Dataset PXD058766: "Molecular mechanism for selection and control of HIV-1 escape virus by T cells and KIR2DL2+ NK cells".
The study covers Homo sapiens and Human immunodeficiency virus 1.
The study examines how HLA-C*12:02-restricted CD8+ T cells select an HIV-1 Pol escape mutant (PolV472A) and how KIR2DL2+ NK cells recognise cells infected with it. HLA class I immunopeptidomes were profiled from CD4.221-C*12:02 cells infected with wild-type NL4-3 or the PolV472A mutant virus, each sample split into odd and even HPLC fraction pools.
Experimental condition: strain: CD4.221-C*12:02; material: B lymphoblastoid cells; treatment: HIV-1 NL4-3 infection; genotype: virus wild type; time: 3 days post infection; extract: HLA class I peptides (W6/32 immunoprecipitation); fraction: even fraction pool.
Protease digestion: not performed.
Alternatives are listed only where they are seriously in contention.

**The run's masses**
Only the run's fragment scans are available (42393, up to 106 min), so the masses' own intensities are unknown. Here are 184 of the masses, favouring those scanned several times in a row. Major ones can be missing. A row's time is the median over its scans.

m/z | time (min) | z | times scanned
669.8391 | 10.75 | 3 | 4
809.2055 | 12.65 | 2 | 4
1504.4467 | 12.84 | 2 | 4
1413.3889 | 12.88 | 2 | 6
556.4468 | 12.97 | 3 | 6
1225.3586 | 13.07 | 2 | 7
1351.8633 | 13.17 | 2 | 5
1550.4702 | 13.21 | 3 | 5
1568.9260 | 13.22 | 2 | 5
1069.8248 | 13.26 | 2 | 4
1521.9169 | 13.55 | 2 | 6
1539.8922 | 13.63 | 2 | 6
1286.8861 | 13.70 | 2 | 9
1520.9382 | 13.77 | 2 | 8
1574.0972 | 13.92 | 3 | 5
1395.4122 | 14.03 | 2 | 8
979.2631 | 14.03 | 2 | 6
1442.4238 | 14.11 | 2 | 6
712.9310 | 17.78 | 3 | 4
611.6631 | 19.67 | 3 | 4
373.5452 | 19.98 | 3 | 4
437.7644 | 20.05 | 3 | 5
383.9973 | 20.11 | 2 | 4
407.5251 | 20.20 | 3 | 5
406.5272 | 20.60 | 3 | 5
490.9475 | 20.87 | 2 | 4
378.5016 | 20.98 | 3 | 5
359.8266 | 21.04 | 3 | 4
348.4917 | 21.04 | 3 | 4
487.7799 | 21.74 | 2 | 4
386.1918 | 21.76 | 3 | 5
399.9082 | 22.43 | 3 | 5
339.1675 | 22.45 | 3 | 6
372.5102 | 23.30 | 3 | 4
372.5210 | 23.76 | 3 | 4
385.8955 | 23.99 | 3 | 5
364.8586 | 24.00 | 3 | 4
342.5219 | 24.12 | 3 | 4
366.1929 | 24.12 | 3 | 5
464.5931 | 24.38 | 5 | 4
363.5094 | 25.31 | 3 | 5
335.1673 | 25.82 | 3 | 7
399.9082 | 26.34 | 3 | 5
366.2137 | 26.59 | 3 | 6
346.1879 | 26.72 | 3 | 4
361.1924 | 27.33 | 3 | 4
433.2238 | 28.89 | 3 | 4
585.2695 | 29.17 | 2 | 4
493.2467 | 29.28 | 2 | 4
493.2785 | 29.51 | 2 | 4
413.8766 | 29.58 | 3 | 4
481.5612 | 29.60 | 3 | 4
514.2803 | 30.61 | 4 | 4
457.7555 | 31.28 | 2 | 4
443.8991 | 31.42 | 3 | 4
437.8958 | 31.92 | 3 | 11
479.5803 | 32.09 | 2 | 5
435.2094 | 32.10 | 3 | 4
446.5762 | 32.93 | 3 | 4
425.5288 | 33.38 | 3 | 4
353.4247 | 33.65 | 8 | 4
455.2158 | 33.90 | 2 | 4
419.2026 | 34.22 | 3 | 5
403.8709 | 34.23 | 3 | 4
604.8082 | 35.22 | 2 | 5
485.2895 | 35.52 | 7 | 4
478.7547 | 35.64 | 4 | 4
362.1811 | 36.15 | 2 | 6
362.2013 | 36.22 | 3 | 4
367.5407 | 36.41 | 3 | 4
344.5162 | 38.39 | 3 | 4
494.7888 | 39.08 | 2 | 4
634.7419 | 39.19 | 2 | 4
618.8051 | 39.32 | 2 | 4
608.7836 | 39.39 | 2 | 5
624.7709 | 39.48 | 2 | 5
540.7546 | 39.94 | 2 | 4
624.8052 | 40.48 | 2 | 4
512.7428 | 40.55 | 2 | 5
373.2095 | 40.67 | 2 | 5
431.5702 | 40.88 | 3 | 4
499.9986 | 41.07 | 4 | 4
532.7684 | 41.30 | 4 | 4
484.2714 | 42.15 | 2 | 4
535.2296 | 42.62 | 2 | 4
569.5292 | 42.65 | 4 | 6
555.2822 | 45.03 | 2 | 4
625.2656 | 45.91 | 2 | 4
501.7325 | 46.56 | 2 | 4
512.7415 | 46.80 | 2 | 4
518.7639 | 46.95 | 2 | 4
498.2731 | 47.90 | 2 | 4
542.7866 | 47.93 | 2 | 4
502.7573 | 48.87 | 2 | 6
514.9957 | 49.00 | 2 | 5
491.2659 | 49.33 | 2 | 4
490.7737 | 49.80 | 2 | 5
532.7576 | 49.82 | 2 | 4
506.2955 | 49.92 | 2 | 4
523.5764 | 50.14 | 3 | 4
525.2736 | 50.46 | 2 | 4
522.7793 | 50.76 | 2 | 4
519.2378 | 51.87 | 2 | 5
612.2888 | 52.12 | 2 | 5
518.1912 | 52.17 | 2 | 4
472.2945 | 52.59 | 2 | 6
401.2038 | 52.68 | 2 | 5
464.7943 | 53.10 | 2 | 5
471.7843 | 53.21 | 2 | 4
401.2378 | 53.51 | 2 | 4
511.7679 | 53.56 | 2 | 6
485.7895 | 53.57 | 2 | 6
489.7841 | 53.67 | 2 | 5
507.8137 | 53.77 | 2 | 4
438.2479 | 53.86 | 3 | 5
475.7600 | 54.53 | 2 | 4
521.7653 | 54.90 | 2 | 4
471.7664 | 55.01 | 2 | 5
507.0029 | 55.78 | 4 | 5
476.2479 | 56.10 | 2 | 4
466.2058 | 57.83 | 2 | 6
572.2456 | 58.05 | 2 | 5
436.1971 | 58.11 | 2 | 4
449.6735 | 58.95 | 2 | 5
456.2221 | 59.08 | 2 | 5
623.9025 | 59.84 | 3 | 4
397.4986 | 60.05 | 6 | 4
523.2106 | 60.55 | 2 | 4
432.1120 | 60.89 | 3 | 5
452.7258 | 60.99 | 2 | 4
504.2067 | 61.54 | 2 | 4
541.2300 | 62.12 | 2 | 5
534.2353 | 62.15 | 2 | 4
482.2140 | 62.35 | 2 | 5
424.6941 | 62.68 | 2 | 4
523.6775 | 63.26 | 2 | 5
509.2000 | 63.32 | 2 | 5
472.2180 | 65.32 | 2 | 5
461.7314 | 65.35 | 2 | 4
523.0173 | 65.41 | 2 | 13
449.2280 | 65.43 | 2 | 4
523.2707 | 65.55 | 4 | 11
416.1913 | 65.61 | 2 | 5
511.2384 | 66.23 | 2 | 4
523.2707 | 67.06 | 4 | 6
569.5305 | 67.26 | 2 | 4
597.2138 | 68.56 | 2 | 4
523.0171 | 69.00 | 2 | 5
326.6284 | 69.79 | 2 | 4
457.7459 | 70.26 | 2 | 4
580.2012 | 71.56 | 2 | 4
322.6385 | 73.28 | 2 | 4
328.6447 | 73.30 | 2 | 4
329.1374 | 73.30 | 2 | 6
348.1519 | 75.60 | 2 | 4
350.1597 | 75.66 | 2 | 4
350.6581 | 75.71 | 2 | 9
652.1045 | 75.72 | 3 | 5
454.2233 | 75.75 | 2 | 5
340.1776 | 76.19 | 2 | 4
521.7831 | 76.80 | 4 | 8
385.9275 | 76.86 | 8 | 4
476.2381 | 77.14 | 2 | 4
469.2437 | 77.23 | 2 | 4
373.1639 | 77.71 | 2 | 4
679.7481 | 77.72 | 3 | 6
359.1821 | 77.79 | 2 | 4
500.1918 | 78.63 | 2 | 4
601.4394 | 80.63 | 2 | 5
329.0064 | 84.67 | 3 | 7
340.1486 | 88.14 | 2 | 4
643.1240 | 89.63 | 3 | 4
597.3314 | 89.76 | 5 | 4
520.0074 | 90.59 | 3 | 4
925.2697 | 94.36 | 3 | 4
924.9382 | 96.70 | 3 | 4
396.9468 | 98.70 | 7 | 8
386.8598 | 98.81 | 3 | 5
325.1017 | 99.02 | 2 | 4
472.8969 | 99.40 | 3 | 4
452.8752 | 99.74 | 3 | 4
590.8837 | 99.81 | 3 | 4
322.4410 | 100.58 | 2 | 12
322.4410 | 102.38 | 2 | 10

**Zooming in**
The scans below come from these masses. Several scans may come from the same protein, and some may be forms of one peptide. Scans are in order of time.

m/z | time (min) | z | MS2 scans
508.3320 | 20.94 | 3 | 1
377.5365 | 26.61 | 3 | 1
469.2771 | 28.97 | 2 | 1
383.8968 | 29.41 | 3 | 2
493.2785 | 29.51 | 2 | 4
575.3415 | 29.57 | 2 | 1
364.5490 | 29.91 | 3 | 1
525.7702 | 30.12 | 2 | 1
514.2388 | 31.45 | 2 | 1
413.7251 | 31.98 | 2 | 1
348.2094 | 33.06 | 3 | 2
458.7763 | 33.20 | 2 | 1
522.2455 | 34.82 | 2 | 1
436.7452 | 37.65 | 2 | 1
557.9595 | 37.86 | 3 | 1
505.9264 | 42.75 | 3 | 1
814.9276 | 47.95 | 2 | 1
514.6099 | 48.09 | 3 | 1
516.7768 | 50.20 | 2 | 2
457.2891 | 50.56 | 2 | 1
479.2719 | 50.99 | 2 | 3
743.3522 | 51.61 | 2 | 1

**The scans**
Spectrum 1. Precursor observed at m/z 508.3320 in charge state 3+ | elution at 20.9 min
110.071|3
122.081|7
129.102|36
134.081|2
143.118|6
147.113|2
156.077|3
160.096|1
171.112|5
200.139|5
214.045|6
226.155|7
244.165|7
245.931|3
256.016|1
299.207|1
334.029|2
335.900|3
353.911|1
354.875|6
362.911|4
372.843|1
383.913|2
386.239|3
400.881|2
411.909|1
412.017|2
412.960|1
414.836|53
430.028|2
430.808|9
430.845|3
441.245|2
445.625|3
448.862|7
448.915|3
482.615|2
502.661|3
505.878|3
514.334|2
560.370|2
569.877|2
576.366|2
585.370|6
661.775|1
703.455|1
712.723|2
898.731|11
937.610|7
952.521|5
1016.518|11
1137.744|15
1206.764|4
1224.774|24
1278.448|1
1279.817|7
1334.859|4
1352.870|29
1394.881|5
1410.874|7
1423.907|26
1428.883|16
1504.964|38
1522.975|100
Rank 1: VAKSPKKAKAAAKPK - high, 99%
Source protein: Histone H1.5 (H1-5, P16401)
Peak assignments: 129.102 is y1-H2O; 143.118 is a2; 147.113 is y1; 171.112 is b2; 226.155 is y2-H2O; 244.165 is y2; 299.207 is b3; 386.239 is b4; 514.334 is y5; 576.366 is b12++; 585.370 is y6; 703.455 is y14-H2O++; 1137.744 is y11; 1206.764 is y12-H2O; 1224.774 is y12; 1279.817 is b13; 1334.859 is y13-H2O; 1352.870 is y13; 1423.907 is y14; 1522.975 is parent

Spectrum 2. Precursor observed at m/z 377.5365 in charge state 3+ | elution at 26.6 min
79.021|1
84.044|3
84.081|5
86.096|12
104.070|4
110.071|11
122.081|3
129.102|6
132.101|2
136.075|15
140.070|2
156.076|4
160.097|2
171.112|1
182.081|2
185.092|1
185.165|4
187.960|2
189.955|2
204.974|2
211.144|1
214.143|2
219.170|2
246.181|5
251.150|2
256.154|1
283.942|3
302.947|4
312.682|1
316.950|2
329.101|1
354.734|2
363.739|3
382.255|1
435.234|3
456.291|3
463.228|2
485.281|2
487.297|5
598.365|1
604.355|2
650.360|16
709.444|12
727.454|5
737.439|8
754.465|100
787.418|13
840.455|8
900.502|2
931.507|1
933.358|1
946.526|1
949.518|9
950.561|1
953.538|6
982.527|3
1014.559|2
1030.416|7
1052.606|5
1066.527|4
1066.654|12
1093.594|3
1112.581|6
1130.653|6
Rank 1: ETIHPRKSY - fairly high, 90%
Source protein: Pre-mRNA-processing-splicing factor 8 (PRPF8, Q6P2Q9)
Peak assignments: 84.044 is immonium E-H2O; 84.081 is immonium K-NH3; 86.096 is immonium L/I; 110.071 is immonium H; 136.075 is immonium Y; 182.081 is y1; 382.255 is int. PRK; 463.228 is b4-H2O; 650.360 is y5; 787.418 is y6; 900.502 is y7; 931.507 is b8-H2O; 949.518 is b8

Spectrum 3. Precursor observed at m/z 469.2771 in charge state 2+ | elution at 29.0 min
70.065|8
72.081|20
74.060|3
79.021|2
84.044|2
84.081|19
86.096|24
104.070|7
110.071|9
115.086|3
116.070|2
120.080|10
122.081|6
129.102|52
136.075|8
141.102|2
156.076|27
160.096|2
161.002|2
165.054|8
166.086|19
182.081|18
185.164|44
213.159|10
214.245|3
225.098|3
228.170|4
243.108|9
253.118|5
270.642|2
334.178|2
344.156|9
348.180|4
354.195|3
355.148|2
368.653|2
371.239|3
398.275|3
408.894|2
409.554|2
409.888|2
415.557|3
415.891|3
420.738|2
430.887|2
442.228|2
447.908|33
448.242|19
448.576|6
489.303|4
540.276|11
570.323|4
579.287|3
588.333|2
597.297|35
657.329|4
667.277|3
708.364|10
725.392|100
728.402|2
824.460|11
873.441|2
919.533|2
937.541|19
Rank 1: LVKGPVTSH - high, 99%
Source protein: Fibronectin type III domain-containing protein 3B (FNDC3B, Q53EP0)
Peak assignments: 70.065 is immonium P; 72.081 is immonium V; 74.060 is immonium T; 84.081 is immonium K-NH3; 86.096 is immonium L/I; 110.071 is immonium H; 156.076 is y1; 185.164 is a2; 213.159 is b2; 225.098 is y2-H2O; 228.170 is int. VK; 243.108 is y2; 270.642 is y5++; 344.156 is y3; 354.195 is y7-H2O++; 398.275 is b4; 540.276 is y5; 579.287 is y6-H2O; 597.297 is y6; 708.364 is y7-NH3; 725.392 is y7; 824.460 is y8; 937.541 is parent

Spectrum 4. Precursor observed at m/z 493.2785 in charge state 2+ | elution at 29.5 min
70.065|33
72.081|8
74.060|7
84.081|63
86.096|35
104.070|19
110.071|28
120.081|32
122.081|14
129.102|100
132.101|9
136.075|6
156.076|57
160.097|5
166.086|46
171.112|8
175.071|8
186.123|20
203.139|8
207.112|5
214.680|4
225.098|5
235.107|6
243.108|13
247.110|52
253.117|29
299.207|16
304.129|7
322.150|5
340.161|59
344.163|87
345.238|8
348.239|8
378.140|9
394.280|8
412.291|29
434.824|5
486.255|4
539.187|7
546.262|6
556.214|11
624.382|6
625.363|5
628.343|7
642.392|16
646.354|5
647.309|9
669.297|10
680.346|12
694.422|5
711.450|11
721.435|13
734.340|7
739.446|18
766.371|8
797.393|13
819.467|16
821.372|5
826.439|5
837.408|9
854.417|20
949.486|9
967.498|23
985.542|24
Rank 1: KIKNGTPPM - fairly high, 90%
Source protein: Splicing factor 3B subunit 1 (SF3B1, O75533)
Peak assignments: 70.065 is immonium P; 74.060 is immonium T; 84.081 is immonium K-NH3; 86.096 is immonium L/I; 247.110 is y2; 344.163 is y3; 624.382 is b6-H2O; 625.363 is b6-NH3; 642.392 is b6; 711.450 is a7; 721.435 is b7-H2O; 739.446 is b7; 819.467 is b8-NH3

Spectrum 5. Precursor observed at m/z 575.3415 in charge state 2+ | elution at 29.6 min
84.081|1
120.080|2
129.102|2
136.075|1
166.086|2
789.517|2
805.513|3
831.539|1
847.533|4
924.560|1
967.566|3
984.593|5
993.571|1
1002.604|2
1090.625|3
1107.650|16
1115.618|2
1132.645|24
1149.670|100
Rank 1: RAIRPPRHF - fairly high, 90%
Source protein: HMG domain-containing protein 3 (HMGXB3, Q12766)
Peak assignments: 120.080 is immonium F; 166.086 is y1; 847.533 is b7; 967.566 is b8-NH3; 984.593 is b8; 993.571 is y8; 1149.670 is parent

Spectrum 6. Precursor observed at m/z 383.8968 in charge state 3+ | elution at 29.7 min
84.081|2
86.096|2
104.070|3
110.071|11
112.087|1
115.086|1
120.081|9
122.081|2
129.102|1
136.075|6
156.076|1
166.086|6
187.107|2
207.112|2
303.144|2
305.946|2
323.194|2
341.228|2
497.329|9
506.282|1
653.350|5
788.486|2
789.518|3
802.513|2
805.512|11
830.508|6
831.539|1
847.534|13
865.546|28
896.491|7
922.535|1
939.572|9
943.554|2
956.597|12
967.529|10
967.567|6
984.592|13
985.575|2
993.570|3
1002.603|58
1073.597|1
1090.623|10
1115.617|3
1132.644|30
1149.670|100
The same neutral mass as scan 5, in a different charge state and at about the same time. Shared peaks include scan 5's b7, b8, y1 and y8.
Rank 1: RAIRPPRHF - high, 99%
Source protein: HMG domain-containing protein 3 (HMGXB3, Q12766)
Peak assignments: 86.096 is immonium L/I; 110.071 is immonium H; 112.087 is immonium R-NH3; 120.081 is immonium F; 166.086 is y1; 303.144 is y2; 341.228 is b3; 497.329 is b4; 653.350 is y5; 830.508 is b7-NH3; 847.534 is b7; 922.535 is y7; 956.597 is a8; 967.567 is b8-NH3; 984.592 is b8; 993.570 is y8; 1149.670 is parent

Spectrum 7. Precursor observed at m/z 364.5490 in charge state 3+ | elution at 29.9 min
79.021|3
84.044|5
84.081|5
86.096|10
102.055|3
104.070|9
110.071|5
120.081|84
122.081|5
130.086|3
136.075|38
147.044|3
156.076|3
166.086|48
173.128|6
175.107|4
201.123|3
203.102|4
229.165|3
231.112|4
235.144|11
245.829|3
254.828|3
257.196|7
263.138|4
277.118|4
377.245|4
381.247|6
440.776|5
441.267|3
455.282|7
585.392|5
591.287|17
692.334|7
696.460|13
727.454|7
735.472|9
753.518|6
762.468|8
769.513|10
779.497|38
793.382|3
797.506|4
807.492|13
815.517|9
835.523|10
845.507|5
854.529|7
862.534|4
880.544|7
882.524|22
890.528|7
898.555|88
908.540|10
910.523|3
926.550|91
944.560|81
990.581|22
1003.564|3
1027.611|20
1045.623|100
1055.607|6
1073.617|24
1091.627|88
Rank 1: AARRIKTEF - high, 99%
Source protein: Vacuolar protein sorting-associated protein 4B (VPS4B, O75351) (or a close relative)
Peak assignments: 84.044 is immonium E-H2O; 84.081 is immonium K-NH3; 86.096 is immonium L/I; 102.055 is immonium E; 120.081 is immonium F; 166.086 is y1; 277.118 is y2-H2O; 455.282 is b4; 696.460 is b6; 769.513 is a7; 779.497 is b7-H2O; 797.506 is b7; 898.555 is a8; 908.540 is b8-H2O; 926.550 is b8; 1003.564 is y8-NH3; 1091.627 is parent

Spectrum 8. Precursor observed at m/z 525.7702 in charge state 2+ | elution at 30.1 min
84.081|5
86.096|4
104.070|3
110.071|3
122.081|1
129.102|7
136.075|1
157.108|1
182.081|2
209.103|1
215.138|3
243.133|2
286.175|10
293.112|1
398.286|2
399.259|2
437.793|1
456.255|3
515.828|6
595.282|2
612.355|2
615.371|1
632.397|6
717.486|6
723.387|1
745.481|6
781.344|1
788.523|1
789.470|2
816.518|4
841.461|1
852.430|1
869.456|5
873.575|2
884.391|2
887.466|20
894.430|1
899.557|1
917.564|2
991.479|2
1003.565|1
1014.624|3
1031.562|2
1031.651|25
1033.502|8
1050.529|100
Rank 1: RIADRGAEY - fairly high, 90%
Source protein: Splicing factor 3B subunit 1 (SF3B1, O75533)
Peak assignments: 86.096 is immonium L/I; 136.075 is immonium Y; 182.081 is y1; 293.112 is y2-H2O; 456.255 is b4; 595.282 is y5; 612.355 is b5; 723.387 is b7-NH3; 781.344 is y7; 841.461 is a8; 852.430 is b8-NH3; 869.456 is b8; 894.430 is y8; 1050.529 is parent

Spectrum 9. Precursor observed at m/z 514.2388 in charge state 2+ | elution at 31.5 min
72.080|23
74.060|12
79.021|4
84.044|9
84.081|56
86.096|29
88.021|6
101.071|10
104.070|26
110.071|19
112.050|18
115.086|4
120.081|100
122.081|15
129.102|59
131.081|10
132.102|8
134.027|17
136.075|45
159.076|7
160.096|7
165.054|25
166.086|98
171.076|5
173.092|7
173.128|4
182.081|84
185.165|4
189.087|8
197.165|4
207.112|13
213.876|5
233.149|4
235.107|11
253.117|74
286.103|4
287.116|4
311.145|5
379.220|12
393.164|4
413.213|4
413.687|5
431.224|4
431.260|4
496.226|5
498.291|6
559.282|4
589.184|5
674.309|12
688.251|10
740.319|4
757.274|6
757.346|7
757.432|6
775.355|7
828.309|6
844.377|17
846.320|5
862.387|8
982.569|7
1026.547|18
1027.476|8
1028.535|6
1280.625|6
Rank 1: KSNTQDTSF - high, 99%
Source protein: Transcription initiation factor TFIID subunit 1 (TAF1, P21675)
Peak assignments: 74.060 is immonium T; 84.044 is immonium Q-NH3; 84.081 is immonium K-NH3; 101.071 is immonium Q; 120.081 is immonium F; 166.086 is y1; 207.112 is b4-H2O++; 235.107 is y2-H2O; 253.117 is y2; 413.213 is b4-H2O; 431.224 is b4; 559.282 is b5; 674.309 is b6; 757.346 is b7-H2O; 775.355 is b7; 844.377 is b8-H2O; 862.387 is b8

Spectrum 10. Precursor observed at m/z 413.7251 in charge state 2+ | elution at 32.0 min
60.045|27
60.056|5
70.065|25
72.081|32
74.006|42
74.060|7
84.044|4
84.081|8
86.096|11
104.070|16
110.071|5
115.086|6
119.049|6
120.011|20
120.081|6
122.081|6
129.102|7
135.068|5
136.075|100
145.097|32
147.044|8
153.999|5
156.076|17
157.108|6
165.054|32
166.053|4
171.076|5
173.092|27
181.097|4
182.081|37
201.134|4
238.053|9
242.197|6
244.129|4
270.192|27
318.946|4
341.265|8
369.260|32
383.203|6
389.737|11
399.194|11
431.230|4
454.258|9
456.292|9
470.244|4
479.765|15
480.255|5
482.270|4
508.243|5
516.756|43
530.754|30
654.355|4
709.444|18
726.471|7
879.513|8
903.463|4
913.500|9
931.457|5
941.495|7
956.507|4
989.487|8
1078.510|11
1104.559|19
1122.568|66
Rank 1: TAATVAGVH - fairly high, 90%
Source protein: Protein PET117 homolog, mitochondrial (PET117, Q6UWS5)
Peak assignments: 72.081 is immonium V; 74.060 is a1; 110.071 is immonium H; 145.097 is a2; 156.076 is y1; 173.092 is b2; 244.129 is b3; 383.203 is y4; 482.270 is y5; 654.355 is y7

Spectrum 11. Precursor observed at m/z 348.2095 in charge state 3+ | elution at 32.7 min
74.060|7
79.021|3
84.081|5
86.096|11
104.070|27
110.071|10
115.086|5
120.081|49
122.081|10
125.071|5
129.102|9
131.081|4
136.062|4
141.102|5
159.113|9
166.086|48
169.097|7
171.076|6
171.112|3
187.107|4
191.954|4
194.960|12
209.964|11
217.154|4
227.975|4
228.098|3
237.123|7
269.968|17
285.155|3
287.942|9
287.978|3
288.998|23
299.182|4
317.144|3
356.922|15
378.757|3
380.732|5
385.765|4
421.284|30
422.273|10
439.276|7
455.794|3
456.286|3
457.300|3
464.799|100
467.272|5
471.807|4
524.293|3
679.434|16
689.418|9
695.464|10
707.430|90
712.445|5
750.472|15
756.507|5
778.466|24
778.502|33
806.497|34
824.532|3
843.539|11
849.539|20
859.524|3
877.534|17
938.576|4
Rank 1: RIKATHVAF - fairly high, 90%
Source protein: 1-acyl-sn-glycerol-3-phosphate acyltransferase epsilon (AGPAT5, Q9NUQ2)
Peak assignments: 74.060 is immonium T; 84.081 is immonium K-NH3; 86.096 is immonium L/I; 110.071 is immonium H; 120.081 is immonium F; 166.086 is y1; 237.123 is y2; 439.276 is b8++; 679.434 is a6; 689.418 is b6-H2O; 707.430 is b6; 778.502 is a7; 806.497 is b7; 849.539 is a8; 859.524 is b8-H2O; 877.534 is b8

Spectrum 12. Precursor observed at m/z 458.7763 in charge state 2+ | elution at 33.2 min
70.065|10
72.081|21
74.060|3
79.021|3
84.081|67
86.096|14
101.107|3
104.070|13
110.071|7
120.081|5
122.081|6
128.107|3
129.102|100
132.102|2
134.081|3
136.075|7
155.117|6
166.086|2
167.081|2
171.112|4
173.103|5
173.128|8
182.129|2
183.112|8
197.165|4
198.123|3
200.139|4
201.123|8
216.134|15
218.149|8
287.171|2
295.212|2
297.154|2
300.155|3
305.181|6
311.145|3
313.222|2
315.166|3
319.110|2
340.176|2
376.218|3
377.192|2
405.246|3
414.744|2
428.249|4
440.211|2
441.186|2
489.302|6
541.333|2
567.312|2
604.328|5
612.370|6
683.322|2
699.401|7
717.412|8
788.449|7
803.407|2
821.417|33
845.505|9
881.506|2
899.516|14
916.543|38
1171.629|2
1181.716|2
Rank 1: KAIDLASKA - high, 99%
Source protein: Vacuolar protein sorting-associated protein 4B (VPS4B, O75351)
Peak assignments: 84.081 is immonium K-NH3; 86.096 is immonium L/I; 101.107 is a1; 182.129 is b2-H2O; 183.112 is b2-NH3; 200.139 is b2; 201.123 is y2-NH3; 218.149 is y2; 287.171 is y3-H2O; 295.212 is b3-H2O; 300.155 is int. AID; 305.181 is y3; 313.222 is b3; 376.218 is y4; 405.246 is b8-H2O++; 428.249 is b4; 489.302 is y5; 541.333 is b5; 604.328 is y6; 612.370 is b6; 699.401 is b7; 717.412 is y7; 788.449 is y8; 916.543 is parent

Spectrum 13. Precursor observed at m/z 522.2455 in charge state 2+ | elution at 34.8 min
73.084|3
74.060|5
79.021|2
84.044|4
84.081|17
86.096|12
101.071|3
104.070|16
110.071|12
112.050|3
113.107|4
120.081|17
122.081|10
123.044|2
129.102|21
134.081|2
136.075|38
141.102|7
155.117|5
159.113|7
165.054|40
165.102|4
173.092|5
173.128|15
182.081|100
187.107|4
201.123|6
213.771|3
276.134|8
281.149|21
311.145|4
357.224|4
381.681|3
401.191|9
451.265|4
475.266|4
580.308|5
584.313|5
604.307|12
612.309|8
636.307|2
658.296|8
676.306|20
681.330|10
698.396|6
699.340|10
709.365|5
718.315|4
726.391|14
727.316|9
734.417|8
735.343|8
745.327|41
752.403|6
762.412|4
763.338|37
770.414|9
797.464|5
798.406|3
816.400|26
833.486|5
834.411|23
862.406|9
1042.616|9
Rank 1: TVRDGM[Oxidation]SVY - high, 99%
Source protein: Serine/threonine-protein kinase A-Raf (ARAF, P10398)
Peak assignments: 74.060 is a1; 136.075 is immonium Y; 159.113 is int. SV-CO; 173.128 is a2; 182.081 is y1; 187.107 is int. SV; 201.123 is b2; 281.149 is y2; 357.224 is b3; 612.309 is b6-CH4SO; 658.296 is b6-H2O; 676.306 is b6; 699.340 is b7-CH4SO; 735.343 is a7; 745.327 is b7-H2O; 763.338 is b7; 798.406 is b8-CH4SO; 834.411 is a8; 862.406 is b8

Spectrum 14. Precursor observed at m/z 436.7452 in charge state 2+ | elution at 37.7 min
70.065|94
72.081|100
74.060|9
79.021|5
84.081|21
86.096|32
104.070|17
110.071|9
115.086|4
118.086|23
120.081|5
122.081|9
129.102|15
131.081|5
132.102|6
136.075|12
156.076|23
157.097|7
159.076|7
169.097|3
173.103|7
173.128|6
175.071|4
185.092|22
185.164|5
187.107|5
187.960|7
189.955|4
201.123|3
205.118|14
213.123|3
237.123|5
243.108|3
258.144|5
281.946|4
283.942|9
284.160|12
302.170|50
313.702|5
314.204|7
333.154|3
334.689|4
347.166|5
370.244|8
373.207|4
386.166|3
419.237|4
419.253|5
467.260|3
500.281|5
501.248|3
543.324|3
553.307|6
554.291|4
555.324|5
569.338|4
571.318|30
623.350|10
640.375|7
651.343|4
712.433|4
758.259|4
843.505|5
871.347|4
Rank 1: NSKGLAPSV - high, 99%
Source protein: Denticleless protein homolog (DTL, Q9NZJ0)
Peak assignments: 70.065 is immonium P; 72.081 is immonium V; 84.081 is immonium K-NH3; 86.096 is immonium L/I; 118.086 is y1; 157.097 is int. PS-CO; 169.097 is int. AP; 185.092 is int. PS; 187.107 is y2-H2O; 205.118 is y2; 284.160 is y3-H2O; 302.170 is y3; 334.689 is b7++; 370.244 is int. KGLA; 373.207 is y4; 500.281 is b5; 543.324 is a6; 553.307 is b6-H2O; 554.291 is b6-NH3; 571.318 is b6; 651.343 is b7-NH3

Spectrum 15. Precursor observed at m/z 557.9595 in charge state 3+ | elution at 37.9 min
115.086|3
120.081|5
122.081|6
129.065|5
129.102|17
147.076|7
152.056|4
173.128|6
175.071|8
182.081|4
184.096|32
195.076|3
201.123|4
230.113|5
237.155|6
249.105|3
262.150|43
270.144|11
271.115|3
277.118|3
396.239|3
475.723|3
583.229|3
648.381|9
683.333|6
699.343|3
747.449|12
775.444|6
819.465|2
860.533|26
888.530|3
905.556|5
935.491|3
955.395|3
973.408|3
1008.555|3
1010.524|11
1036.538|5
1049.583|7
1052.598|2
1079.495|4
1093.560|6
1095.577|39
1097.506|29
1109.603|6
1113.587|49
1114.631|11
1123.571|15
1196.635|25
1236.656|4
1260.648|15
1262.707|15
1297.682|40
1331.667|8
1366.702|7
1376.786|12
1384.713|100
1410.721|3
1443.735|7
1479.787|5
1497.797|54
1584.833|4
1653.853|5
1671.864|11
Rank 1: SSLSTSTFKVTRDSR - high, 99%
Source protein: Cation-independent mannose-6-phosphate receptor (IGF2R, P11717)
Peak assignments: 120.081 is immonium F; 147.076 is a2; 173.128 is int. SL-CO; 175.071 is b2; 201.123 is int. SL; 262.150 is y2; 270.144 is b3-H2O; 1008.555 is y8; 1109.603 is y9; 1196.635 is y10; 1297.682 is y11; 1366.702 is y12-H2O; 1384.713 is y12; 1410.721 is b13; 1479.787 is y13-H2O; 1497.797 is y13; 1584.833 is y14; 1671.864 is parent

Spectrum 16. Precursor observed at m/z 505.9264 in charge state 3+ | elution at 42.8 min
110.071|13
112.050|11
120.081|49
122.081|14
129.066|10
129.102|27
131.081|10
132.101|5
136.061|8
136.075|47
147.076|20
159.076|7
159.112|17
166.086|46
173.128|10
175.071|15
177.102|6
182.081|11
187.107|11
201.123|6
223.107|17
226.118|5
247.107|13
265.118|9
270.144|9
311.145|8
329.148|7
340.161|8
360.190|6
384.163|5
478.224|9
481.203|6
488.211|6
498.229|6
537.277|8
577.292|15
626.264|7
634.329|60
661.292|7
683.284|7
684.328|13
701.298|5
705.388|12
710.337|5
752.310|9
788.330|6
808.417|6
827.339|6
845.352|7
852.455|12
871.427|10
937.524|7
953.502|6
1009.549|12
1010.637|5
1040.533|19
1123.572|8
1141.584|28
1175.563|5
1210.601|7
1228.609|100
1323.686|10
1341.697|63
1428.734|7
Compared with scan 15, this peptide measures about 156.10 Da lighter. Shared peaks include that scan's b2. Shifted by that mass: that scan's y8 to 852.455 (y7 here), y9 to 953.502 (y8 here), y10 to 1040.533 (y9 here), y11 to 1141.584 (y10 here), y12 to 1228.609 (y11 here).
Rank 1: SSLSTSTFKVTRDS - high, 99%
Source protein: Cation-independent mannose-6-phosphate receptor (IGF2R, P11717)
Peak assignments: 120.081 is immonium F; 147.076 is a2; 173.128 is int. SL-CO; 175.071 is b2; 201.123 is int. SL; 270.144 is b3-H2O; 478.224 is y4; 577.292 is y5; 705.388 is y6; 852.455 is y7; 953.502 is y8; 1040.533 is y9; 1123.572 is y10-H2O; 1141.584 is y10; 1210.601 is y11-H2O; 1228.609 is y11; 1323.686 is y12-H2O; 1341.697 is y12; 1428.734 is y13

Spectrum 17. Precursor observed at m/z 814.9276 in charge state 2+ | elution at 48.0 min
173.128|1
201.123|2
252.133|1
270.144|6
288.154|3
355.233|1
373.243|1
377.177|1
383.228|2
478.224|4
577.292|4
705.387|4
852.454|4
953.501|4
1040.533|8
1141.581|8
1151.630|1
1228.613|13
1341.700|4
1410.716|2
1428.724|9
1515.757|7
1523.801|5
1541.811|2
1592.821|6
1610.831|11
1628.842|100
Against scan 16, this peptide measures about 113.08 Da heavier. Recurring here: that scan's y6, y7, y8, y9, y10, y11, y12 and y13. Shifted by that mass: scan 16's b2 to 288.154 (b3 here).
Rank 1: LSSLSTSTFKVTRDS - high, 99%
Source protein: Cation-independent mannose-6-phosphate receptor (IGF2R, P11717)
Peak assignments: 173.128 is a2; 201.123 is b2; 270.144 is b3-H2O; 288.154 is b3; 377.177 is y3; 383.228 is b4-H2O; 478.224 is y4; 577.292 is y5; 705.387 is y6; 852.454 is y7; 953.501 is y8; 1040.533 is y9; 1141.581 is y10; 1151.630 is b11; 1228.613 is y11; 1341.700 is y12; 1410.716 is y13-H2O; 1428.724 is y13; 1515.757 is y14; 1523.801 is b14; 1628.842 is parent

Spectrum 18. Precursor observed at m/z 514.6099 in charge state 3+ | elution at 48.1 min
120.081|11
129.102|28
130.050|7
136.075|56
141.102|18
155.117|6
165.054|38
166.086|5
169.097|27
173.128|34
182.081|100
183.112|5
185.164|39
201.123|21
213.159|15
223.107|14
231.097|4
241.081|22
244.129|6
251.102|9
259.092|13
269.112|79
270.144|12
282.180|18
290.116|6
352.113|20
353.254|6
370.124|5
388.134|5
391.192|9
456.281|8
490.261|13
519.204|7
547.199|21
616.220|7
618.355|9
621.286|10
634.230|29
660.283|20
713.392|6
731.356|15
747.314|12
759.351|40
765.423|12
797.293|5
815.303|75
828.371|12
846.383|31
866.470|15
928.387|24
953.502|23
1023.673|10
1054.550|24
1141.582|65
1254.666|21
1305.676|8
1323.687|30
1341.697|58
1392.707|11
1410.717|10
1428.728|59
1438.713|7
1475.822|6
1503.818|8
Compared with scan 17, the neutral mass is about 87.03 Da lighter. Recurring here: that scan's b2. Shifted by that mass: that scan's y4 to 391.192 (y3 here), y5 to 490.261 (y4 here), y6 to 618.355 (y5 here), y7 to 765.423 (y6 here), y8 to 866.470 (y7 here).
Rank 1: LSSLSTSTFKVTRD - high, 99%
Source protein: Cation-independent mannose-6-phosphate receptor (IGF2R, P11717)
Peak assignments: 120.081 is immonium F; 173.128 is a2; 183.112 is b2-H2O; 201.123 is b2; 270.144 is b3-H2O; 391.192 is y3; 490.261 is y4; 618.355 is y5; 765.423 is y6; 866.470 is y7; 953.502 is y8; 1054.550 is y9; 1141.582 is y10; 1254.666 is y11; 1323.687 is y12-H2O; 1341.697 is y12; 1410.717 is y13-H2O; 1428.728 is y13

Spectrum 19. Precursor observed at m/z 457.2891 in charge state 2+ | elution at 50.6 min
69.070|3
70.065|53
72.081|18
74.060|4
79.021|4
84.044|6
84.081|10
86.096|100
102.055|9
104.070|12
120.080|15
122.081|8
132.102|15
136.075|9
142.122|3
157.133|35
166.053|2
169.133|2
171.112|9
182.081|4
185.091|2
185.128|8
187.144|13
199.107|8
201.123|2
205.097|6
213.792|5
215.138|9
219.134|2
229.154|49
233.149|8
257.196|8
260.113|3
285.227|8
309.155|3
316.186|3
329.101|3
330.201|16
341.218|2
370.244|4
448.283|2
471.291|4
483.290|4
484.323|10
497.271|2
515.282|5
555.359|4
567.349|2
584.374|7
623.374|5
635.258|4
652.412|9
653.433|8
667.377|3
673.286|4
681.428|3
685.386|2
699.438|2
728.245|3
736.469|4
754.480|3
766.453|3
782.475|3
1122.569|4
Rank 1: LTKQLPTL - high, 98%
Source protein: Thioredoxin-related transmembrane protein 2 (TMX2, Q9Y320)
Peak assignments: 70.065 is immonium P; 74.060 is immonium T; 84.044 is immonium Q-NH3; 84.081 is immonium K-NH3; 86.096 is immonium L/I; 132.102 is y1; 171.112 is int. PT-CO; 187.144 is a2; 199.107 is int. PT; 215.138 is b2; 233.149 is y2; 330.201 is y3; 341.218 is b6++; 370.244 is int. KQL; 448.283 is parent-H2O++; 471.291 is b4; 567.349 is b5-NH3; 584.374 is b5; 653.433 is a6; 681.428 is b6; 699.438 is y6; 754.480 is a7; 782.475 is b7

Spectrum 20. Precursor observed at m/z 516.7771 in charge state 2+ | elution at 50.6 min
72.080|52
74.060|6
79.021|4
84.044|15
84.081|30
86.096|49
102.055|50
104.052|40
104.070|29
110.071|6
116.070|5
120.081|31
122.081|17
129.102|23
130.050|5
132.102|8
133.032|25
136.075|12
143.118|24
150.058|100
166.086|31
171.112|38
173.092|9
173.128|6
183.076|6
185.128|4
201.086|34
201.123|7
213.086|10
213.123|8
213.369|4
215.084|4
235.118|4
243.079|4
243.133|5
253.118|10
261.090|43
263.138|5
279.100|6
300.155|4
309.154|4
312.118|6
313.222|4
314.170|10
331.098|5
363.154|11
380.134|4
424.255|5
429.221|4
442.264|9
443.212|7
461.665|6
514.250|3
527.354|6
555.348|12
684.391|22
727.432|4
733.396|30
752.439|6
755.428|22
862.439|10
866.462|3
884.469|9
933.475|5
Rank 1: VAEPRNLSF - fairly high, 85% / VAEPQAHAPI - very low, 5%
More than one sequence is compatible with the scan.
Source protein: Signal transducer and activator of transcription 1-alpha/beta (STAT1, P42224)
Peak assignments (top candidate): 72.080 is immonium V; 84.044 is immonium E-H2O; 86.096 is immonium L/I; 102.055 is immonium E; 120.081 is immonium F; 143.118 is a2; 166.086 is y1; 171.112 is b2; 253.118 is y2; 300.155 is b3; 733.396 is y6; 862.439 is y7; 933.475 is y8

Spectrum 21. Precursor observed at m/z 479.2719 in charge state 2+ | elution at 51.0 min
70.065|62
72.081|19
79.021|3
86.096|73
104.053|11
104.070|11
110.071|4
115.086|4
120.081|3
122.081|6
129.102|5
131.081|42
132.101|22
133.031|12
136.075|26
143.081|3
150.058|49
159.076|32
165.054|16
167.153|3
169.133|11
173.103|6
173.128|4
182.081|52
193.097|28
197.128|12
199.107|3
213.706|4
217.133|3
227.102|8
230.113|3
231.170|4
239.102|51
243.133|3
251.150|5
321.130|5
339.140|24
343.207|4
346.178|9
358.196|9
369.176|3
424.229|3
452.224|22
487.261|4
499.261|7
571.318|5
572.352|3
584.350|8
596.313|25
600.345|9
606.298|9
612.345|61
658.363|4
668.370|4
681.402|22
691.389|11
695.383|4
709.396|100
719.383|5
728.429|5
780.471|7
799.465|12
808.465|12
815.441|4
Rank 1: SAATRIPEL - high, 98%
Source protein: Zinc finger protein ZPR1 (ZPR1, O75312)
Peak assignments: 70.065 is immonium P; 86.096 is immonium L/I; 131.081 is a2; 132.101 is y1; 159.076 is b2; 230.113 is b3; 243.133 is y2-H2O; 358.196 is y3; 487.261 is b5; 572.352 is a6; 600.345 is b6; 728.429 is y6; 799.465 is y7

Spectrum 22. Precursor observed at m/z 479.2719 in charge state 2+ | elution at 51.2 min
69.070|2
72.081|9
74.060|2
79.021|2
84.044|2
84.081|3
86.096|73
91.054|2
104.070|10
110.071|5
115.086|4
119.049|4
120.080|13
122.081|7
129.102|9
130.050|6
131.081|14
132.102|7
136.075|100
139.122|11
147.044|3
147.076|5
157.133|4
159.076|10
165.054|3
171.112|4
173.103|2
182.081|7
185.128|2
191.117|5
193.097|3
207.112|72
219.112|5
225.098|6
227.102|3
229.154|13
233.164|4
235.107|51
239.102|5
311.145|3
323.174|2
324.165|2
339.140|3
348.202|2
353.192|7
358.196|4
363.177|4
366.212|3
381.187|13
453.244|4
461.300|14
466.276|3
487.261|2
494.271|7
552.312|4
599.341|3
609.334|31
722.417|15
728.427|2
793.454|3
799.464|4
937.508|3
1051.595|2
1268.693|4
The same precursor as scan 21 and at about the same time. Shared peaks include scan 21's b2, b5, y1, y3, y6 and y7.
Rank 1: SAATRIPEL - fairly high, 90%
Source protein: Zinc finger protein ZPR1 (ZPR1, O75312)
Peak assignments: 74.060 is immonium T; 84.044 is immonium E-H2O; 86.096 is immonium L/I; 131.081 is a2; 132.102 is y1; 159.076 is b2; 358.196 is y3; 487.261 is b5; 728.427 is y6; 799.464 is y7

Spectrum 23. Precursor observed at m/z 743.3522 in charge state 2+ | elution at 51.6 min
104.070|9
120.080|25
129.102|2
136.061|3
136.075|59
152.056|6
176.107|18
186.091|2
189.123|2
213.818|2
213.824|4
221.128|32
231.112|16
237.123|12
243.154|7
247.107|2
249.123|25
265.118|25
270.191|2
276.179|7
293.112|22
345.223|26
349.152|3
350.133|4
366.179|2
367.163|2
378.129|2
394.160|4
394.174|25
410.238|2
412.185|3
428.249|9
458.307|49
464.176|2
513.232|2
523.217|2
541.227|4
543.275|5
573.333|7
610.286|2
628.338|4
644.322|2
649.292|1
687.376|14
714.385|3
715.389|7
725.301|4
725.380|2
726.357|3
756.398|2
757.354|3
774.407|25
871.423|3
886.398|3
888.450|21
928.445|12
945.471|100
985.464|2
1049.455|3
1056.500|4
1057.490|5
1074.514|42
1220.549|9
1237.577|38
Rank 1: FTYEGNSNDIRVA - high, 99%
Source protein: Drebrin-like protein (DBNL, Q9UJU6)
Peak assignments: 120.080 is immonium F; 136.075 is immonium Y; 189.123 is y2; 221.128 is a2; 231.112 is b2-H2O; 237.123 is int. TY-CO; 247.107 is int. TY-H2O; 249.123 is b2; 265.118 is int. TY; 270.191 is int. IR; 293.112 is int. YE; 345.223 is y3; 350.133 is int. YEG; 394.160 is int. TYE; 394.174 is b3-H2O; 412.185 is b3; 458.307 is y4; 464.176 is int. YEGN; 513.232 is a4; 523.217 is b4-H2O; 541.227 is b4; 573.333 is y5; 610.286 is y11-H2O++; 649.292 is b11++; 687.376 is y6; 756.398 is y7-H2O; 774.407 is y7; 871.423 is y8-NH3; 888.450 is y8; 928.445 is y9-NH3; 945.471 is y9; 1056.500 is y10-H2O; 1057.490 is y10-NH3; 1074.514 is y10; 1220.549 is y11-NH3; 1237.577 is y11

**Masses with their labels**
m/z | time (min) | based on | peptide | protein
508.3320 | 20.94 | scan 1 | VAKSPKKAKAAAKPK | H1-5
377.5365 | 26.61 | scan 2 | ETIHPRKSY | PRPF8
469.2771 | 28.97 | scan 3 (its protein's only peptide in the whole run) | LVKGPVTSH | FNDC3B (rests on one peptide)
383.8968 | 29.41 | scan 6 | RAIRPPRHF | HMGXB3
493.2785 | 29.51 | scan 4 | KIKNGTPPM | SF3B1
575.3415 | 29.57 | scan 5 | RAIRPPRHF | HMGXB3
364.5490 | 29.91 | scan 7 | AARRIKTEF | VPS4B (or a close relative)
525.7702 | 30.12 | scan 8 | RIADRGAEY | SF3B1
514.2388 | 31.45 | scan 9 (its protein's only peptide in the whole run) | KSNTQDTSF | TAF1 (rests on one peptide)
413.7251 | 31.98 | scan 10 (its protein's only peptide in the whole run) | TAATVAGVH | PET117 (rests on one peptide)
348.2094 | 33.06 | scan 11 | RIKATHVAF | AGPAT5
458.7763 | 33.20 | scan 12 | KAIDLASKA | VPS4B
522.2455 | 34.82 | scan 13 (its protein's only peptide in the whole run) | TVRDGM[Oxidation]SVY | ARAF (rests on one peptide)
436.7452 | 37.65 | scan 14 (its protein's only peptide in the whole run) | NSKGLAPSV | DTL (rests on one peptide)
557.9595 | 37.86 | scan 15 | SSLSTSTFKVTRDSR | IGF2R
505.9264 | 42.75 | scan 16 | SSLSTSTFKVTRDS | IGF2R
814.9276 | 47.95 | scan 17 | LSSLSTSTFKVTRDS | IGF2R
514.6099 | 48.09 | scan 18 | LSSLSTSTFKVTRD | IGF2R
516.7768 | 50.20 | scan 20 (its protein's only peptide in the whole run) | VAEPRNLSF | STAT1 (rests on one peptide)
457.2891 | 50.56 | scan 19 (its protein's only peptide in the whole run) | LTKQLPTL | TMX2 (rests on one peptide)
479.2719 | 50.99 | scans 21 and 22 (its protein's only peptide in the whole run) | SAATRIPEL | ZPR1 (rests on one peptide)
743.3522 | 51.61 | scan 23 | FTYEGNSNDIRVA | DBNL

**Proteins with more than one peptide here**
- Scans 4 and 8: 2 peptides of Splicing factor 3B subunit 1 (SF3B1, O75533). These scans cover residues 503-511 and 1041-1049 of its 1304 residues.
- Scans 7 and 12: 2 peptides of Vacuolar protein sorting-associated protein 4B (VPS4B, O75351). These scans cover residues 10-18 and 250-258 of its 444 residues. 1 of the peptides could also come from a close relative.
- Scans 15, 16, 17 and 18: 4 peptides of Cation-independent mannose-6-phosphate receptor (IGF2R, P11717). These scans cover residues 1817-1832 of its 2491 residues.